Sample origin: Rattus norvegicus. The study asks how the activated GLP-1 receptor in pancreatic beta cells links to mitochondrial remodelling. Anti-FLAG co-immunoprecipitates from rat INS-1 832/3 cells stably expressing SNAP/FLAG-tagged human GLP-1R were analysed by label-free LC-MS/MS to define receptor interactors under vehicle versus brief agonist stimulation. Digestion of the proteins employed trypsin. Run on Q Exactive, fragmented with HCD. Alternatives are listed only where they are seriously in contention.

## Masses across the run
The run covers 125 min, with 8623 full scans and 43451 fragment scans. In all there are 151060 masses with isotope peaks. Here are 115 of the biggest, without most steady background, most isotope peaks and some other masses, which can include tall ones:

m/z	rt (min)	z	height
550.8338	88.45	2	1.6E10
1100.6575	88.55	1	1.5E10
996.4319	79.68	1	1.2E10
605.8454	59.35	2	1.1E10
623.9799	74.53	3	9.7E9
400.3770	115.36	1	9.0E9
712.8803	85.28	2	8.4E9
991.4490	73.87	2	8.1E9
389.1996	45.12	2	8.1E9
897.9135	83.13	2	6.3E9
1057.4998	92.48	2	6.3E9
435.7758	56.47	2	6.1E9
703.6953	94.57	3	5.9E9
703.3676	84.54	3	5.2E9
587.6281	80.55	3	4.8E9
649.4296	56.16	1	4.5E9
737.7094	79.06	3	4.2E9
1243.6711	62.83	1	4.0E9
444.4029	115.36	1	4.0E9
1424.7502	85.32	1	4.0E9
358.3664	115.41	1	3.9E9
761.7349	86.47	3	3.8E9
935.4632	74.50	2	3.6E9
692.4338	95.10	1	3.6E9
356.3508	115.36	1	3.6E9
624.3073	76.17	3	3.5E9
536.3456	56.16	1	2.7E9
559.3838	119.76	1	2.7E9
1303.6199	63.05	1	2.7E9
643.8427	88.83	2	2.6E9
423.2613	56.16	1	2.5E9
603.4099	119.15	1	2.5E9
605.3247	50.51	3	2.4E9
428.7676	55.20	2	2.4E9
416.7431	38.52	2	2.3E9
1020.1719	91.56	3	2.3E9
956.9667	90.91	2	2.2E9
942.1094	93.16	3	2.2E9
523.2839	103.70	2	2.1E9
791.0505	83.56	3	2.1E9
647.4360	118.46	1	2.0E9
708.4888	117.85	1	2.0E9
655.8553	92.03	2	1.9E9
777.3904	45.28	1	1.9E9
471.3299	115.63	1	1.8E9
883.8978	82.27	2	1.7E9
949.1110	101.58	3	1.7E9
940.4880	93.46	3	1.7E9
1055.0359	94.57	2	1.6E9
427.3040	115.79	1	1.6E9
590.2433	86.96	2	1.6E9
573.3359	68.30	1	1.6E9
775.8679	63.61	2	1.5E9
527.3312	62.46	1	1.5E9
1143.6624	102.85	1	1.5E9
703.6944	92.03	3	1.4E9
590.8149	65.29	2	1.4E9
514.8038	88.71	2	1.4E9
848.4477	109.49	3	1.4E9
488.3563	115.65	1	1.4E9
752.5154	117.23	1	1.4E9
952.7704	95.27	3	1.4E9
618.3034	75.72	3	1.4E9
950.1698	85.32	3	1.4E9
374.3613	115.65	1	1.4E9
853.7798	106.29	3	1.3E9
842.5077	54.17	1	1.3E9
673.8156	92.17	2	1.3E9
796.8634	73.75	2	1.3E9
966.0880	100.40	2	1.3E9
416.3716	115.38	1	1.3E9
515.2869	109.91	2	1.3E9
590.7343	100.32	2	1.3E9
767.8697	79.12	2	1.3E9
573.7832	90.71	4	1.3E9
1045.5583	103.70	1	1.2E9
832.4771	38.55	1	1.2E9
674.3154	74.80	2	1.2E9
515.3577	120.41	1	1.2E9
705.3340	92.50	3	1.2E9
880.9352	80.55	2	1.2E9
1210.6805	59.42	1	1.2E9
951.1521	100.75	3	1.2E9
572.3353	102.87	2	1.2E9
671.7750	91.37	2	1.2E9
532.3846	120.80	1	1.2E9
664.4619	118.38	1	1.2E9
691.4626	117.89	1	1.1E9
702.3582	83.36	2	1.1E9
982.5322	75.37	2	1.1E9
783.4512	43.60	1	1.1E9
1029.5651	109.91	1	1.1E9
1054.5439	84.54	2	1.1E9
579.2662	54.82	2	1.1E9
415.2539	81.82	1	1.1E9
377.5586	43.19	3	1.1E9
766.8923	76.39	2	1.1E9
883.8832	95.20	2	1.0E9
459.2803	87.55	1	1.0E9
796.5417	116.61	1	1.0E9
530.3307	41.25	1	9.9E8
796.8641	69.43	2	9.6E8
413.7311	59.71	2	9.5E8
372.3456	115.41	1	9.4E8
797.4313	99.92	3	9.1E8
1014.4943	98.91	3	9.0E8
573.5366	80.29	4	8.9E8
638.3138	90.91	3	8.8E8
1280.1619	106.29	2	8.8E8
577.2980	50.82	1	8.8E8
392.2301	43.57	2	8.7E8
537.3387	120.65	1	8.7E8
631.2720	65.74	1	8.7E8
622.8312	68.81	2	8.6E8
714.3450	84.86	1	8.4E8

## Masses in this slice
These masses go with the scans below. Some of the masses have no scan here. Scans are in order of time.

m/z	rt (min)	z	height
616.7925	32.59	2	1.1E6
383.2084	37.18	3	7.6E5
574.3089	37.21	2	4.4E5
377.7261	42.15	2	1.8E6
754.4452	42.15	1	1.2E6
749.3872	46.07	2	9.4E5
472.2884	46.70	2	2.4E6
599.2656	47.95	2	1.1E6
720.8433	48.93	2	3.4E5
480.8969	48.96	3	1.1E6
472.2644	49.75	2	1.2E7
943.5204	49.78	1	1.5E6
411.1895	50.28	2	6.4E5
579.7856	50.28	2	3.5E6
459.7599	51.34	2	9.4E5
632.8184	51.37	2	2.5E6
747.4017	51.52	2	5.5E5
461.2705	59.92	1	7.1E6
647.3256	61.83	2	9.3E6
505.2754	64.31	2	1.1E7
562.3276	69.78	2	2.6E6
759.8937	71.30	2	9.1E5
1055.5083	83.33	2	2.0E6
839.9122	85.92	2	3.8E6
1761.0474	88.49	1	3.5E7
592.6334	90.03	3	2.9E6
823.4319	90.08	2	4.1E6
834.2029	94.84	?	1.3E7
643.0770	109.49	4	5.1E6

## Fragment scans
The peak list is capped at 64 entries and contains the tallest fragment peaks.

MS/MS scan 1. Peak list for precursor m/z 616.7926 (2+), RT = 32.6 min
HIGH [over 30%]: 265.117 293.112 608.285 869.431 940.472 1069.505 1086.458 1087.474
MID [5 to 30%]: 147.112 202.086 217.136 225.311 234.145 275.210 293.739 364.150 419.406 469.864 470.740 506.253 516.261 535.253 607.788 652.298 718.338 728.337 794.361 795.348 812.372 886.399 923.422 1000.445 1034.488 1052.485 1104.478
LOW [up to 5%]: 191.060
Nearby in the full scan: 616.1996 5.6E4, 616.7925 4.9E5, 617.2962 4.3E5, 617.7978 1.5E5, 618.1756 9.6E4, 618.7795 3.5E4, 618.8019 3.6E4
Interpreted peaks:
ion	m/z
y8	940.47
a2	265.12
b2	293.11
b9	1086.46
y7	869.43
parent-NH3(2+)	608.29
y9	1069.51
y1	147.11
y8(2+)	470.74
b3	364.15
parent-H2O(2+)	607.79
y9-NH3	1052.49
y5-NH3	652.30
y9(2+)	535.25
y2	275.21
Plausible peptides:
1. YEATVEENKK, carrying a sodium ion in place of a proton (+21.982 Da) at an undetermined site: 90%

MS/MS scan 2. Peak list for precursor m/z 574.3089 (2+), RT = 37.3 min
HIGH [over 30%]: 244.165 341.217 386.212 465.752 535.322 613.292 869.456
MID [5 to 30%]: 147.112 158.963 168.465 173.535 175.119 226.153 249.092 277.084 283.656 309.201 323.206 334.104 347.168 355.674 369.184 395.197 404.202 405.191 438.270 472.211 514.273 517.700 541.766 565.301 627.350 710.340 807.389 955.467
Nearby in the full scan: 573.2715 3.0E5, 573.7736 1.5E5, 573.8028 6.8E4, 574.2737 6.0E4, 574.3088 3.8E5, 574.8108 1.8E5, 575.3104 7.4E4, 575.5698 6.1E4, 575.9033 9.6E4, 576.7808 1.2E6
Interpreted peaks:
ion	m/z
y5	535.32
y3	341.22
b6	613.29
y2	244.17
y4	438.27
b8-H2O(2+)	395.20
b8(2+)	404.20
parent-H2O(2+)	565.30
y1	147.11
b8	807.39
b7(2+)	355.67
b7	710.34
y3-H2O	323.21
y2-H2O	226.15
Plausible peptides:
1. TSSSHLPPPPK: 98%

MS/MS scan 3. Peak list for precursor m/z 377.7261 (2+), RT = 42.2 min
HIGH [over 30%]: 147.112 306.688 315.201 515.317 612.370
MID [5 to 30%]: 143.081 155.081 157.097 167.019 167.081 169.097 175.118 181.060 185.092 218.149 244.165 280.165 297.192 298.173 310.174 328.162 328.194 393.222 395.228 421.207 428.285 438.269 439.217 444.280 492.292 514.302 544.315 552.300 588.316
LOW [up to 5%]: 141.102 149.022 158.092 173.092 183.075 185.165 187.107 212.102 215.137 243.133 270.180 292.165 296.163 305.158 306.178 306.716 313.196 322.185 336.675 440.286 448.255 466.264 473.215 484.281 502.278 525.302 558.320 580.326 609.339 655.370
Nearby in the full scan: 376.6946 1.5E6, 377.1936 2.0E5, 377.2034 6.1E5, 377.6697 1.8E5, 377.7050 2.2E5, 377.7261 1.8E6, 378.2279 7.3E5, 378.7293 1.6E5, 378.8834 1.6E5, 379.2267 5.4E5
Interpreted peaks:
ion	m/z
y6(2+)	306.69
y3	315.20
y5	515.32
y6	612.37
y1	147.11
y4	428.29
b2	143.08
internal-PS	185.09
y3-NH3	298.17
internal-PS-H2O	167.08
y2	218.15
internal-PS-CO	157.10
internal-AP	169.10
y3-H2O	297.19
internal-PSLP	395.23
internal-AP-CO	141.10
internal-PSLPA	466.26
Plausible peptides:
1. AAPSLPAK: 99%

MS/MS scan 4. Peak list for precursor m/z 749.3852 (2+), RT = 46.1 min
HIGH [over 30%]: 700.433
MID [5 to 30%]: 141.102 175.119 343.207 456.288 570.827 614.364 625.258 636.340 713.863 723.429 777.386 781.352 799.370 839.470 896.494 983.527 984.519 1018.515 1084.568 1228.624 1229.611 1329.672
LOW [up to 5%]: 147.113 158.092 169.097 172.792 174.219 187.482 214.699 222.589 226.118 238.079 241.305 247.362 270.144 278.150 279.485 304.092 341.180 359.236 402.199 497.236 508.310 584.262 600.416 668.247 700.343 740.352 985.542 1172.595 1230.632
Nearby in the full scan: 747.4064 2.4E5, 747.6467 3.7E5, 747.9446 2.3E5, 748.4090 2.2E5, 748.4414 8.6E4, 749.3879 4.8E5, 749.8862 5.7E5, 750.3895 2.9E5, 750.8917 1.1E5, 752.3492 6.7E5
Interpreted peaks:
ion	m/z
y9	896.49
y3	343.21
y10	983.53
y14	1329.67
y13	1228.62
y8	839.47
y1	175.12
y11	1084.57
a2	141.10
y15(2+)	713.86
y6	614.36
y4	456.29
b2	169.10
b7-H2O	584.26
b6-H2O	497.24
b3	270.14
y1-NH3	158.09
Plausible peptides:
1. APTGSTSGPQGTLPAR: 99%

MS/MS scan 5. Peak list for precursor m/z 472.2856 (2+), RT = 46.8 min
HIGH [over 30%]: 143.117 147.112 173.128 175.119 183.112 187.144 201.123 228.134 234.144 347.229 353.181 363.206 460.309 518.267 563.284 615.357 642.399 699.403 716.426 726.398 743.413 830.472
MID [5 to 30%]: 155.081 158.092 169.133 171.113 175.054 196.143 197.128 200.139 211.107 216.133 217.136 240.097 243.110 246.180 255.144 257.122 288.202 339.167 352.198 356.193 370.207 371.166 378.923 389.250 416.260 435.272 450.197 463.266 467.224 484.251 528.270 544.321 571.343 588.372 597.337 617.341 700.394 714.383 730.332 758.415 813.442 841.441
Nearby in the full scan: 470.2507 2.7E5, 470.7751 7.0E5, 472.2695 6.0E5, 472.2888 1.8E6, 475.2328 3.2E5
Interpreted peaks:
ion	m/z
y2	234.14
y7	830.47
y6-NH3	699.40
y1	147.11
y6	716.43
y3	347.23
b2	228.13
y4	460.31
b4	484.25
y5-NH3	571.34
internal-NQQ	371.17
b2-NH3	211.11
y5	588.37
y7-NH3	813.44
internal-QQL	370.21
y2-H2O	216.13
b3	356.19
a2	200.14
b3-NH3	339.17
b4-NH3	467.22
b5	597.34
Plausible peptides:
1. LNQQLISK: 90%

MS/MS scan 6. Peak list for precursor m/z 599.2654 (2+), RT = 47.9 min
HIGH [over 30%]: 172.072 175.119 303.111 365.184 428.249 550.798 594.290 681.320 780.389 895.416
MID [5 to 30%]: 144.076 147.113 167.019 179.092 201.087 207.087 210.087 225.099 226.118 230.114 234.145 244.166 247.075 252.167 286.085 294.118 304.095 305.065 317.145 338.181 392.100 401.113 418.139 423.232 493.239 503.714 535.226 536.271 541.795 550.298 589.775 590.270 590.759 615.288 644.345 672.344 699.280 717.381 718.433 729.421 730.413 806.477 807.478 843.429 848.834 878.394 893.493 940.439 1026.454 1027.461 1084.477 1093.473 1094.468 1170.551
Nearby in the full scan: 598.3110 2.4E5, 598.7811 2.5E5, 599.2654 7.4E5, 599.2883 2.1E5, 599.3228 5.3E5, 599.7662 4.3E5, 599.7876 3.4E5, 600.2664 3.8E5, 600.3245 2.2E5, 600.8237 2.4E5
Interpreted peaks:
ion	m/z
y6	681.32
y8	895.42
b2	172.07
y7	780.39
b3	303.11
y3	365.18
y5	594.29
y2	234.15
b3-NH3	286.09
y1	147.11
a2	144.08
b4-NH3	401.11
internal-STQ	317.15
y8-NH3	878.39
b4	418.14
internal-TQ	230.11
internal-GMD	304.10
y9	1026.45
internal-MD	247.08
y4	493.24
Plausible peptides:
1. NGMDVSTQMSK: 99%

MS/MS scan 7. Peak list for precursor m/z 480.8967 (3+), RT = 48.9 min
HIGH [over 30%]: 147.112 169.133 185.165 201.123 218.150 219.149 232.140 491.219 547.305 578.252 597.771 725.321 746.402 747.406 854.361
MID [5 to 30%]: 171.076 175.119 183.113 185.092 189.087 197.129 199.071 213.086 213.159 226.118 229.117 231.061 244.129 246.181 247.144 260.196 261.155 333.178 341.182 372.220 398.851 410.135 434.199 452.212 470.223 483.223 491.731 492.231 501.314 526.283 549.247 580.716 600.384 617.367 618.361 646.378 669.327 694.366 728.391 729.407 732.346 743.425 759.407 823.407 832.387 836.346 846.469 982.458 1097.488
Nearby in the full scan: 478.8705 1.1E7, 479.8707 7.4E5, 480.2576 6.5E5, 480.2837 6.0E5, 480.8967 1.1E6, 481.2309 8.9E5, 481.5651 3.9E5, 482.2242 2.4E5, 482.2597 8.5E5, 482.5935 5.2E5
Interpreted peaks:
ion	m/z
a2	219.15
y7	725.32
y8	854.36
y2	232.14
y6	578.25
y11(2+)	597.77
y5	491.22
y1	175.12
internal-PDKE	470.22
internal-PDK	341.18
y9-NH3(2+)	483.22
b2	247.14
y9(2+)	491.73
y9	982.46
y10	1097.49
y11(3+)	398.85
y8-H2O	836.35
y10(2+)	549.25
y4	434.20
Plausible peptides:
1. FVPDKEFSGSDGR: 99%

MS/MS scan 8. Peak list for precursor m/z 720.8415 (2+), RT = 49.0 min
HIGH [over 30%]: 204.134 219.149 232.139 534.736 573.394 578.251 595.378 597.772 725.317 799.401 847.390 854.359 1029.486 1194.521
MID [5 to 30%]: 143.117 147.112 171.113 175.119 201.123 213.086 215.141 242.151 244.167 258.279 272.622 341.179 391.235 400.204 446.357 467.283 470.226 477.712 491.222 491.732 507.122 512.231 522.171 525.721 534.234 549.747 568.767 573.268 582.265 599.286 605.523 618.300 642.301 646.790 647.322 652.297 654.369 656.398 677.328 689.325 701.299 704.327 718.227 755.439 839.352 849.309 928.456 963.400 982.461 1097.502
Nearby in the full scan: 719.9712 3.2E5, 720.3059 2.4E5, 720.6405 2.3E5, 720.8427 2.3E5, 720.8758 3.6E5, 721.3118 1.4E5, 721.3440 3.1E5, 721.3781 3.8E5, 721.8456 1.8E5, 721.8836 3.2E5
The same neutral mass as scan 7, at another charge and at about the same time. The peaks in common include scan 7's y5, y6, y7, y8, y9, y9(2+), y10 and y11(2+).
Interpreted peaks:
ion	m/z
y11(2+)	597.77
y11	1194.52
y8	854.36
y7	725.32
a2	219.15
y6	578.25
y2	232.14
y9	982.46
internal-PDKE	470.23
y1	175.12
y5	491.22
y10	1097.50
y9(2+)	491.73
internal-PDKEFS	704.33
internal-PDK	341.18
Plausible peptides:
1. FVPDKEFSGSDGR: 99%

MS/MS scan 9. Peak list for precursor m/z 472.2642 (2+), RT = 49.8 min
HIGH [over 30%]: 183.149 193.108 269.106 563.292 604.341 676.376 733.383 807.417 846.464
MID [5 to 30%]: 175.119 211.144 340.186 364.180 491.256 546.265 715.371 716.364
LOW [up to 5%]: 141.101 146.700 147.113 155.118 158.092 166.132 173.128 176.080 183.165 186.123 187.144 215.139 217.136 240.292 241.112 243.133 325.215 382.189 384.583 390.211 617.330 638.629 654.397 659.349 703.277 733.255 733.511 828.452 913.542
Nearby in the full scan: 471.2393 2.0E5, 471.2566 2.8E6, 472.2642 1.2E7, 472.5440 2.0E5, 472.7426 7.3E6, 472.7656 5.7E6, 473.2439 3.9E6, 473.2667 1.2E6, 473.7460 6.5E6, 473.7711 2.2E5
Interpreted peaks:
ion	m/z
y6	733.38
a2	183.15
y7	846.46
y5	604.34
b2	211.14
y4	491.26
b3	340.19
y1	175.12
y6-H2O	715.37
internal-LT-CO	187.14
internal-LE	243.13
internal-LT	215.14
y1-NH3	158.09
y7-H2O	828.45
y3	390.21
Plausible peptides:
1. PLELTQSR: 99%
Likely also present: HMLPSGFR (2+), giving b2 269.11, b3 382.19, y5 563.29, y6 676.38, y7 807.42

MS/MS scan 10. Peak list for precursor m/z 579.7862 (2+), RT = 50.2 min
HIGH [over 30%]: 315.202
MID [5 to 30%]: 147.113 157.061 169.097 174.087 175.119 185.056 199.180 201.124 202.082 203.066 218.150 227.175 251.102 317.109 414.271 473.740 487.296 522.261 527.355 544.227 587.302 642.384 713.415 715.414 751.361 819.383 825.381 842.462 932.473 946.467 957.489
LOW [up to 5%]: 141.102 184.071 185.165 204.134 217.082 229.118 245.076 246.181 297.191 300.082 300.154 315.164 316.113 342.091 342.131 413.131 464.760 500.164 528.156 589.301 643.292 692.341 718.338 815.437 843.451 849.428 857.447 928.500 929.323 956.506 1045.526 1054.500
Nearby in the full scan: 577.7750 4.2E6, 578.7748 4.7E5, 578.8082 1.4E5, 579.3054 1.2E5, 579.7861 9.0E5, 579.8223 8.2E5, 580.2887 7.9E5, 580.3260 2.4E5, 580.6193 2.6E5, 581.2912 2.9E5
Interpreted peaks:
ion	m/z
y3	315.20
y1	147.11
y2-NH3	201.12
b2	202.08
a2	174.09
y6	642.38
y7	713.42
y2	218.15
y9	957.49
y4	414.27
b2-NH3	185.06
b3	317.11
y5	527.36
internal-PA	169.10
internal-SD	203.07
y8	842.46
internal-ADL	300.15
internal-DEA	316.11
internal-DE	245.08
internal-DE-CO	217.08
internal-PA-CO	141.10
b2-H2O	184.07
internal-DL	229.12
b3-NH3	300.08
b5-NH3	500.16
y3-H2O	297.19
Plausible peptides:
1. NSDEADLVPAK: 99%

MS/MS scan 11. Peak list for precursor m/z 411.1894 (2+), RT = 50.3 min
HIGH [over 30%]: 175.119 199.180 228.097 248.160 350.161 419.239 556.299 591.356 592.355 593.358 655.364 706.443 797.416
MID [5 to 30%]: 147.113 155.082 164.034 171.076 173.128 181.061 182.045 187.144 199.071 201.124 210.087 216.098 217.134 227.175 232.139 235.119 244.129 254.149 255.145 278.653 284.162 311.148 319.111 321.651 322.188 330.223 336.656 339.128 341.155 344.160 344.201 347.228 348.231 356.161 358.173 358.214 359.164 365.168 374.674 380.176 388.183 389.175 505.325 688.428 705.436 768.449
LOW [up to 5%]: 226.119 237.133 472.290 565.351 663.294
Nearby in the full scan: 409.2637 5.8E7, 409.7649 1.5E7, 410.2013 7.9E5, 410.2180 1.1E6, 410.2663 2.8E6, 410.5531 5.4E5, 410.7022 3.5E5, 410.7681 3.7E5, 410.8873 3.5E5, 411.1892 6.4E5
Interpreted peaks: -
Plausible peptides: no peptide assigned

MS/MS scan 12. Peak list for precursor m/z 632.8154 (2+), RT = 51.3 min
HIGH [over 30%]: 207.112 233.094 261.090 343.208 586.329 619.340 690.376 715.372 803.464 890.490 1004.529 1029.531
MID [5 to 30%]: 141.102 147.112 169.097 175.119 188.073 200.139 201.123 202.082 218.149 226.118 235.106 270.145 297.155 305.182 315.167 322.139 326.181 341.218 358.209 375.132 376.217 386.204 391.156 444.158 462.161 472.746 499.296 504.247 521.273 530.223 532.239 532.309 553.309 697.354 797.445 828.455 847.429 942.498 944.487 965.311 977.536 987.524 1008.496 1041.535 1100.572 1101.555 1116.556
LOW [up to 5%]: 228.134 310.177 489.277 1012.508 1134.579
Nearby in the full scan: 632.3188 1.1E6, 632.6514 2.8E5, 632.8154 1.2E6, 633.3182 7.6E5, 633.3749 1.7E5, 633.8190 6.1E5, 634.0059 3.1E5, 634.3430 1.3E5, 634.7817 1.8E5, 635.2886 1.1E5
Interpreted peaks:
ion	m/z
y8	690.38
a2	233.09
y7	619.34
y11	1004.53
b2	261.09
y9	803.46
y10	890.49
y4	376.22
internal-NS	202.08
y3	305.18
y2-H2O	200.14
internal-NSL	315.17
y1	147.11
y6	532.31
internal-NSL-H2O	297.16
b3	375.13
y2	218.15
y2-NH3	201.12
b4	462.16
b4-H2O	444.16
internal-NSLA	386.20
y12-NH3	1116.56
y4-H2O	358.21
internal-GVA	228.13
y7(2+)	310.18
Plausible peptides:
1. MENSLASGVASAK: 99%

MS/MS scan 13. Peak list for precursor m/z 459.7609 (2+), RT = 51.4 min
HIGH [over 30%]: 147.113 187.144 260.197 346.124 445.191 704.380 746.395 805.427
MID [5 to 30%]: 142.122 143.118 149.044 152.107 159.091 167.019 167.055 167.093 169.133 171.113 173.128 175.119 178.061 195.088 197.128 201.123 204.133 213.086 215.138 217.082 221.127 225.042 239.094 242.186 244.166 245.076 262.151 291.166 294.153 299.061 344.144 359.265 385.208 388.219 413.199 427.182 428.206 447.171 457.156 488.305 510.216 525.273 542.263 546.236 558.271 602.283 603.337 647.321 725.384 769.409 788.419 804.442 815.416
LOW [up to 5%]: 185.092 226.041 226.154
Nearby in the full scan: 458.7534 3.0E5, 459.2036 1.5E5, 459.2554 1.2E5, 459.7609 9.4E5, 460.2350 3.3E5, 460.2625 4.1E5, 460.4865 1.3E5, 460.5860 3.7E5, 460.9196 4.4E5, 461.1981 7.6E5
Interpreted peaks:
ion	m/z
y6	704.38
y7	805.43
a2	187.14
y1	147.11
internal-TDE	346.12
y2	260.20
internal-TDEV	445.19
y5	603.34
b2	215.14
y4	488.31
internal-TTDE	447.17
internal-DEV	344.14
y3	359.27
b2-H2O	197.13
y2-H2O	242.19
b4-H2O	413.20
Plausible peptides:
1. LTTDEVIK: 99%

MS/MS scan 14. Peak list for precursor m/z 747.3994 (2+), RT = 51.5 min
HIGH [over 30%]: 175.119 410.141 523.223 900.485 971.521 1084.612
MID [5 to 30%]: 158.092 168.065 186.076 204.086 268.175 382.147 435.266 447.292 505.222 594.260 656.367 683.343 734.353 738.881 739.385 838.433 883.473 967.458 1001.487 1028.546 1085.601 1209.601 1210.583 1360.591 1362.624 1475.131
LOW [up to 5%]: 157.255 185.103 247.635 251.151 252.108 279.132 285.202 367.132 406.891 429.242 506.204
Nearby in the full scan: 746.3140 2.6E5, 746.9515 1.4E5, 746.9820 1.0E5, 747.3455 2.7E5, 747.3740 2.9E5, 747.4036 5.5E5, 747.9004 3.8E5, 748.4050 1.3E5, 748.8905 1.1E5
Interpreted peaks:
ion	m/z
y1	175.12
parent-NH3(2+)+i	739.39
parent-NH3(2+)	738.88
y9	1209.60
y10(2+)	683.34
b8	1028.55
y7	967.46
b2-NH3	268.18
y6	838.43
y1-NH3	158.09
b5	656.37
b2	285.20
Plausible peptides:
1. KRLEEQLMQYR: 99%

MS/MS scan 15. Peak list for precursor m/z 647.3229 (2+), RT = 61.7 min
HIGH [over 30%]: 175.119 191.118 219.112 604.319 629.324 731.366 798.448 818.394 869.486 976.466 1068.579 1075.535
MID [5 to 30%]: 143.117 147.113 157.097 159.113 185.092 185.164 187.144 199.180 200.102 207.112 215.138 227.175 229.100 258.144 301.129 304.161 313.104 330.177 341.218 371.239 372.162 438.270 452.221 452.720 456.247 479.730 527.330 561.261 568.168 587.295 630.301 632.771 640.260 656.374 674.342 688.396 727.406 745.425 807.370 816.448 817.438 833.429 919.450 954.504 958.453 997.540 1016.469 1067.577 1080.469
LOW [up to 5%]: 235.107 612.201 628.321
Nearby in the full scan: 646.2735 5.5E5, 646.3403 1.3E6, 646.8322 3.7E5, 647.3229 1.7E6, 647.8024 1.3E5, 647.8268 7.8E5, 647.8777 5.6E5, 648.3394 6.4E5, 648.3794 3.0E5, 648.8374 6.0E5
Interpreted peaks:
ion	m/z
y10	976.47
b2	219.11
y8	818.39
y1	175.12
y11	1075.54
y7	731.37
a2	191.12
y5	561.26
y9	919.45
y2	304.16
y10-H2O	958.45
y6	674.34
internal-VGT	258.14
y10-H2O(2+)	479.73
Plausible peptides:
1. FAVGTSGLGAEER: 99%

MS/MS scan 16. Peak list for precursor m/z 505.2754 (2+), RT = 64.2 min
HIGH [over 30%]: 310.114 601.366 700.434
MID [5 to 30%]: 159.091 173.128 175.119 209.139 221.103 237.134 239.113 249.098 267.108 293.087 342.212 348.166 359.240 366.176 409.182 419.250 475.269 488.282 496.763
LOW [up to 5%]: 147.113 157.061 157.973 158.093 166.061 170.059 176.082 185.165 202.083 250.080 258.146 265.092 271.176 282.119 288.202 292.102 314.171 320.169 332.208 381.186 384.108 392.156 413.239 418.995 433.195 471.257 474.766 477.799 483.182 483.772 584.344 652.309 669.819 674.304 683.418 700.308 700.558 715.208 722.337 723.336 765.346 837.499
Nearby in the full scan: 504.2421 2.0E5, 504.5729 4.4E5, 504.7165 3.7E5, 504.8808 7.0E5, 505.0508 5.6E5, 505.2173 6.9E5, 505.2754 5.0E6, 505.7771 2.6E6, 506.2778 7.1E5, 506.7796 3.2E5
Interpreted peaks:
ion	m/z
y5	601.37
y6	700.43
b2	310.11
y7(2+)	419.25
y4	488.28
y3	359.24
y1	175.12
internal-HV-CO	209.14
b3	409.18
internal-HV	237.13
y3-NH3	342.21
parent-NH3(2+)	496.76
y2-NH3	271.18
y1-NH3	158.09
a3	381.19
y7	837.50
internal-IEA	314.17
a2	282.12
y2	288.20
b2-H2O	292.10
y4-NH3	471.26
y5-NH3	584.34
internal-VIEA	413.24
Plausible peptides:
1. [Carbamyl]-EHVIEALR: 90%

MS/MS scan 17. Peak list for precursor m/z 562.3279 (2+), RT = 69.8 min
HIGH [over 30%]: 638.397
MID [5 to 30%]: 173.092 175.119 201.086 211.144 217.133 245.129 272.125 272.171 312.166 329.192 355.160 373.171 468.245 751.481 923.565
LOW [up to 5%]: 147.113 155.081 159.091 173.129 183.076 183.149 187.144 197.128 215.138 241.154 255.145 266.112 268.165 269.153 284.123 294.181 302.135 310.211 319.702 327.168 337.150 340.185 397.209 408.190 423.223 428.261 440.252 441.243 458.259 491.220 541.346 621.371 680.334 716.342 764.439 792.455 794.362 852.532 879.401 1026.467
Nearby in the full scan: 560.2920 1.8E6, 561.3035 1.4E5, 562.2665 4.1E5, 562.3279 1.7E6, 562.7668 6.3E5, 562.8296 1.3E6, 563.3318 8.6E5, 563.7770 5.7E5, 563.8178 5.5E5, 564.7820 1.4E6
Interpreted peaks:
ion	m/z
y6	638.40
b4-H2O	355.16
b2	201.09
y3	329.19
a2	173.09
y3-NH3	312.17
b4	373.17
y1	175.12
b3	272.13
y7	751.48
internal-IP	211.14
b5-H2O	468.25
y9	923.57
y8	852.53
y6(2+)	319.70
internal-EAT-H2O	284.12
internal-PG	155.08
y4	428.26
internal-IP-CO	183.15
y5	541.35
internal-TI-CO	187.14
internal-TI	215.14
y6-NH3	621.37
internal-PLV	310.21
b2-H2O	183.08
internal-VP	197.13
internal-EAT	302.14
Plausible peptides:
1. AEATIPLVPGR: 95%

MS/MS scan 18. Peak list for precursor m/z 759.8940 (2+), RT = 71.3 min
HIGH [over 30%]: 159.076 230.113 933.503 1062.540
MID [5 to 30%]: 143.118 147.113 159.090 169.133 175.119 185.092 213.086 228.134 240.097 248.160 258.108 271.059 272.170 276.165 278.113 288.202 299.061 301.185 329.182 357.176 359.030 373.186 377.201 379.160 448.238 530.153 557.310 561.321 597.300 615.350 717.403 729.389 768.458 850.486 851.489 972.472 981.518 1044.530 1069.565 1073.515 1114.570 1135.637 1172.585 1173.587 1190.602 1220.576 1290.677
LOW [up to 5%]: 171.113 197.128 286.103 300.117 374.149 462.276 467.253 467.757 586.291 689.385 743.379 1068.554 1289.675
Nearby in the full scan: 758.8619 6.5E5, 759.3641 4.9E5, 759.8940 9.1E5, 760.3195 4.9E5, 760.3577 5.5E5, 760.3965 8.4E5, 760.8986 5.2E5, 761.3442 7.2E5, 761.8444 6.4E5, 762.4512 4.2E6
Interpreted peaks:
ion	m/z
y8	933.50
b3	230.11
b2	159.08
y9	1062.54
y10	1190.60
y10-NH3	1173.59
a4	301.19
internal-PFQ	373.19
b4	329.18
internal-QE	258.11
y4	448.24
y5	561.32
internal-VQ	228.13
y9-H2O	1044.53
internal-QE-H2O	240.10
internal-VQE	357.18
y1	147.11
y11+i	1290.68
y10-H2O	1172.59
internal-AV-CO	143.12
y3	377.20
internal-PFQLA	557.31
b6	586.29
y8(2+)+i	467.76
y11	1289.68
internal-AV	171.11
y8(2+)	467.25
y6	689.39
Plausible peptides:
1. SAAVQEPFQLATEK: 99%
Likely also present: SPDFTNENPLETR (2+), giving y1 175.12, b2 185.09, y2 276.17, b3 300.12, y6 729.39, y8 972.47, y9 1073.52

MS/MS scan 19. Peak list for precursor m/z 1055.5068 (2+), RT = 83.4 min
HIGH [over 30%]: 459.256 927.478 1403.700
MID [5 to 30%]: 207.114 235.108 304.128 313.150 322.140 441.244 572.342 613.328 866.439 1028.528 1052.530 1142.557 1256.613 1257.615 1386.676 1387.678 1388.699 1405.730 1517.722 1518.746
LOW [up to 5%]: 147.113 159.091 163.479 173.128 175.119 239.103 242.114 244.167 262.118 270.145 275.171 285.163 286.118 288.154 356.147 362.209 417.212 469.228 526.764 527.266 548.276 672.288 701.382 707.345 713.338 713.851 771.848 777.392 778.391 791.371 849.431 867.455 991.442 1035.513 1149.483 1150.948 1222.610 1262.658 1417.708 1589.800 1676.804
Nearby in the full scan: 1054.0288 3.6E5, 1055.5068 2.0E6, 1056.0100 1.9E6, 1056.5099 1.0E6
Interpreted peaks:
ion	m/z
y5	459.26
y9	927.48
b3-H2O	304.13
y14	1517.72
y12+i	1257.62
y12	1256.61
y6	572.34
b2	235.11
a2	207.11
b3	322.14
y5-H2O	441.24
y10	1028.53
internal-NTP	313.15
y7	701.38
internal-PEE	356.15
internal-PEEI	469.23
y3	275.17
b4-H2O	417.21
y1	147.11
internal-PSG	242.11
internal-SLS-H2O	270.15
internal-SLS	288.15
internal-NF	262.12
Plausible peptides:
1. SFSLSANFNNTPEEIPSGAK: 99%

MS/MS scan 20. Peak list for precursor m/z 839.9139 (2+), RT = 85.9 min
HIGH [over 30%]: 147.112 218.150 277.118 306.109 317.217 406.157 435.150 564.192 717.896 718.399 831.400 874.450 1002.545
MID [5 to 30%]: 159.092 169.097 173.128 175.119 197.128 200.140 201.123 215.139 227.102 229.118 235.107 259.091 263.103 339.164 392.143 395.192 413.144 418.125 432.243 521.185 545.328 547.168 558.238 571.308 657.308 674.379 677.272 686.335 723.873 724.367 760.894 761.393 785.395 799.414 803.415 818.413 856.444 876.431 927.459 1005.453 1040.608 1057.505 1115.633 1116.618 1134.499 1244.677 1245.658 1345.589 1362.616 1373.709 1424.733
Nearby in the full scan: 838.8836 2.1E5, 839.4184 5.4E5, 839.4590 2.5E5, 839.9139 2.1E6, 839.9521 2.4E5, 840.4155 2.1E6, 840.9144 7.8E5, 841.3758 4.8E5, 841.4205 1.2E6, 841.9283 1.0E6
Interpreted peaks:
ion	m/z
y8	874.45
y2	218.15
b3	435.15
y9	1002.55
b4	564.19
b2	306.11
y1	147.11
y3	317.22
internal-FE	277.12
internal-FEE	406.16
parent-NH3(2+)	831.40
y7	803.42
y4	432.24
internal-EE	259.09
b11	1362.62
y2-NH3	201.12
y10	1115.63
y13(2+)+i	761.39
y5	545.33
y13(2+)	760.89
y7-H2O	785.40
internal-ID	229.12
y11	1244.68
y2-H2O	200.14
y6	674.38
b11-NH3	1345.59
b9	1134.50
y8-H2O	856.44
y12	1373.71
b5	677.27
b8	1005.45
Plausible peptides:
1. [Carbamyl]-DFEELKAEEIDVAK: 90%

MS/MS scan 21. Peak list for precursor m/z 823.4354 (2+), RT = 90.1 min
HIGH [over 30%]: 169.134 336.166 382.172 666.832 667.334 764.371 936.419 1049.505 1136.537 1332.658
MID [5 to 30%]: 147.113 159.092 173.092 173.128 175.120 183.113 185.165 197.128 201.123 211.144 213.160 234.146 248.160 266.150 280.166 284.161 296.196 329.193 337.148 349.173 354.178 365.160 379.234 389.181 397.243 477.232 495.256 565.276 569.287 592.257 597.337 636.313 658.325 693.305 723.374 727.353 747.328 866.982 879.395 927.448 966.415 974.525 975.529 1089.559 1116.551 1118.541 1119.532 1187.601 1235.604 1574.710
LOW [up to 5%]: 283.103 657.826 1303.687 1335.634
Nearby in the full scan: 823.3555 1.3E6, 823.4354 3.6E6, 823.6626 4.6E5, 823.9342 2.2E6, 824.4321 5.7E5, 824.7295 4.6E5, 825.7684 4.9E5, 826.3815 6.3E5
Interpreted peaks:
ion	m/z
y11	1136.54
y9	936.42
y13	1332.66
internal-PV-CO	169.13
y10	1049.51
y7	764.37
y13(2+)+i	667.33
y13(2+)	666.83
internal-PV	197.13
internal-PVS	284.16
y12	1235.60
b2	201.12
y8	879.40
b3-H2O	296.20
internal-PVS-H2O	266.15
y6	636.31
y5	565.28
y3	365.16
internal-SLPV	397.24
a2	173.13
y1	175.12
b2-H2O	183.11
y14(2+)	723.37
y13-NH3(2+)	658.33
internal-LP	211.14
y13-H2O(2+)	657.83
Plausible peptides:
1. LSLPVSLGDQASISCR: 99%

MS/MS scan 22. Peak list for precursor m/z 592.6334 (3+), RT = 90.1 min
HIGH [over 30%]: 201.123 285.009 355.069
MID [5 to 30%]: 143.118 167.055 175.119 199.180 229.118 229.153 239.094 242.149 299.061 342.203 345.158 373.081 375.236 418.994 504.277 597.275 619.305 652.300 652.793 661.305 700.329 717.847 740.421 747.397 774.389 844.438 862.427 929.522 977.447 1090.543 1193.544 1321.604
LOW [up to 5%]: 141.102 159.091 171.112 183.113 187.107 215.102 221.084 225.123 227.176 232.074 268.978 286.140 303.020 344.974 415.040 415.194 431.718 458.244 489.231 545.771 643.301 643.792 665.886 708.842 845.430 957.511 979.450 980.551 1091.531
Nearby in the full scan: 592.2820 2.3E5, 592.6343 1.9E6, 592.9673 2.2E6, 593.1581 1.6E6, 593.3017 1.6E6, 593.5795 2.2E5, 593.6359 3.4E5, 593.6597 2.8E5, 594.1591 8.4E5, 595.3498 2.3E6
Interpreted peaks:
ion	m/z
a2	201.12
y12(2+)	717.85
b2	229.12
y10	1193.54
y11-NH3(2+)	652.79
y8	977.45
y4	504.28
y11(2+)	661.31
y11-H2O(2+)	652.30
y6	747.40
y10(2+)	597.28
y5	619.31
y7	862.43
internal-LI-CO	199.18
y13(2+)	774.39
y1	175.12
internal-LQ	242.15
y9	1090.54
b3	342.20
internal-LQC	345.16
y3	375.24
y11	1321.60
y9(2+)	545.77
internal-LI	227.18
y8(2+)	489.23
y7(2+)	431.72
internal-QC	232.07
internal-ILQC	458.24
y12-H2O(2+)	708.84
Plausible peptides:
1. DLILQCLDDKDESIR: 99%

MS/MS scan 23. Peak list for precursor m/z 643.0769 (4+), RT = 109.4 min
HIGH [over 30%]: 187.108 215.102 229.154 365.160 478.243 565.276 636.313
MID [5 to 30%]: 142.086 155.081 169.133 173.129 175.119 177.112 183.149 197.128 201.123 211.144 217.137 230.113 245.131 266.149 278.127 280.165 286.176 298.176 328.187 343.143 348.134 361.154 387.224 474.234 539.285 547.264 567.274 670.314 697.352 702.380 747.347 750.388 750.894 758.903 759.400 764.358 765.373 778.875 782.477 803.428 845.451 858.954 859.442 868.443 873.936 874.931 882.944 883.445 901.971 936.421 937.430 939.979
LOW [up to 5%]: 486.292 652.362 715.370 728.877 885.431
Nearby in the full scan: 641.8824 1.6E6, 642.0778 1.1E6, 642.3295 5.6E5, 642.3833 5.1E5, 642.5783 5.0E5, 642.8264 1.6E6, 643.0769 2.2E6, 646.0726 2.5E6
Interpreted peaks:
ion	m/z
y5	565.28
y3	365.16
y4	478.24
internal-DIV	328.19
y1	175.12
y3-NH3	348.13
y2	278.13
y5-H2O	547.26
Plausible peptides:
1. GDIVLTQSPAM[Oxidation]LSVTSGESISLSCR at M+2: 55%
2. something unlisted: 45%

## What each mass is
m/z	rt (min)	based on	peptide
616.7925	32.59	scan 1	YEATVEENKK, carrying a sodium ion in place of a proton (+21.982 Da) at an undetermined site
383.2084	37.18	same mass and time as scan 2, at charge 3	TSSSHLPPPPK
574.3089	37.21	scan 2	TSSSHLPPPPK
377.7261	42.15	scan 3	AAPSLPAK
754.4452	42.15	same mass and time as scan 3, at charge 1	AAPSLPAK
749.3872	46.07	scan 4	APTGSTSGPQGTLPAR
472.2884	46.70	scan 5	LNQQLISK
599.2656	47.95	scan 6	NGMDVSTQMSK
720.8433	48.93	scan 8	FVPDKEFSGSDGR
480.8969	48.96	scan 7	FVPDKEFSGSDGR
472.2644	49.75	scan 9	PLELTQSR
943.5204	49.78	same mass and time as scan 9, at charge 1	PLELTQSR
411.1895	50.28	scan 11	unknown
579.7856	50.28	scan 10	NSDEADLVPAK
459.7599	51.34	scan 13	LTTDEVIK
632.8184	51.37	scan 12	MENSLASGVASAK
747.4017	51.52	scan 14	KRLEEQLMQYR
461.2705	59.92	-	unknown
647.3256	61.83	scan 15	FAVGTSGLGAEER
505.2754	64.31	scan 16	[Carbamyl]-EHVIEALR
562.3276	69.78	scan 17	AEATIPLVPGR
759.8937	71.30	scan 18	SAAVQEPFQLATEK
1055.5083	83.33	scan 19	SFSLSANFNNTPEEIPSGAK
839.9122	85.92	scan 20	[Carbamyl]-DFEELKAEEIDVAK
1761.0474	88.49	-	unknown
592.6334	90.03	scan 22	DLILQCLDDKDESIR
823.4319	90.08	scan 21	LSLPVSLGDQASISCR
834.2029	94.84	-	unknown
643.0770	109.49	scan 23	GDIVLTQSPAM[Oxidation]LSVTSGESISLSCR at M+2 (uncertain)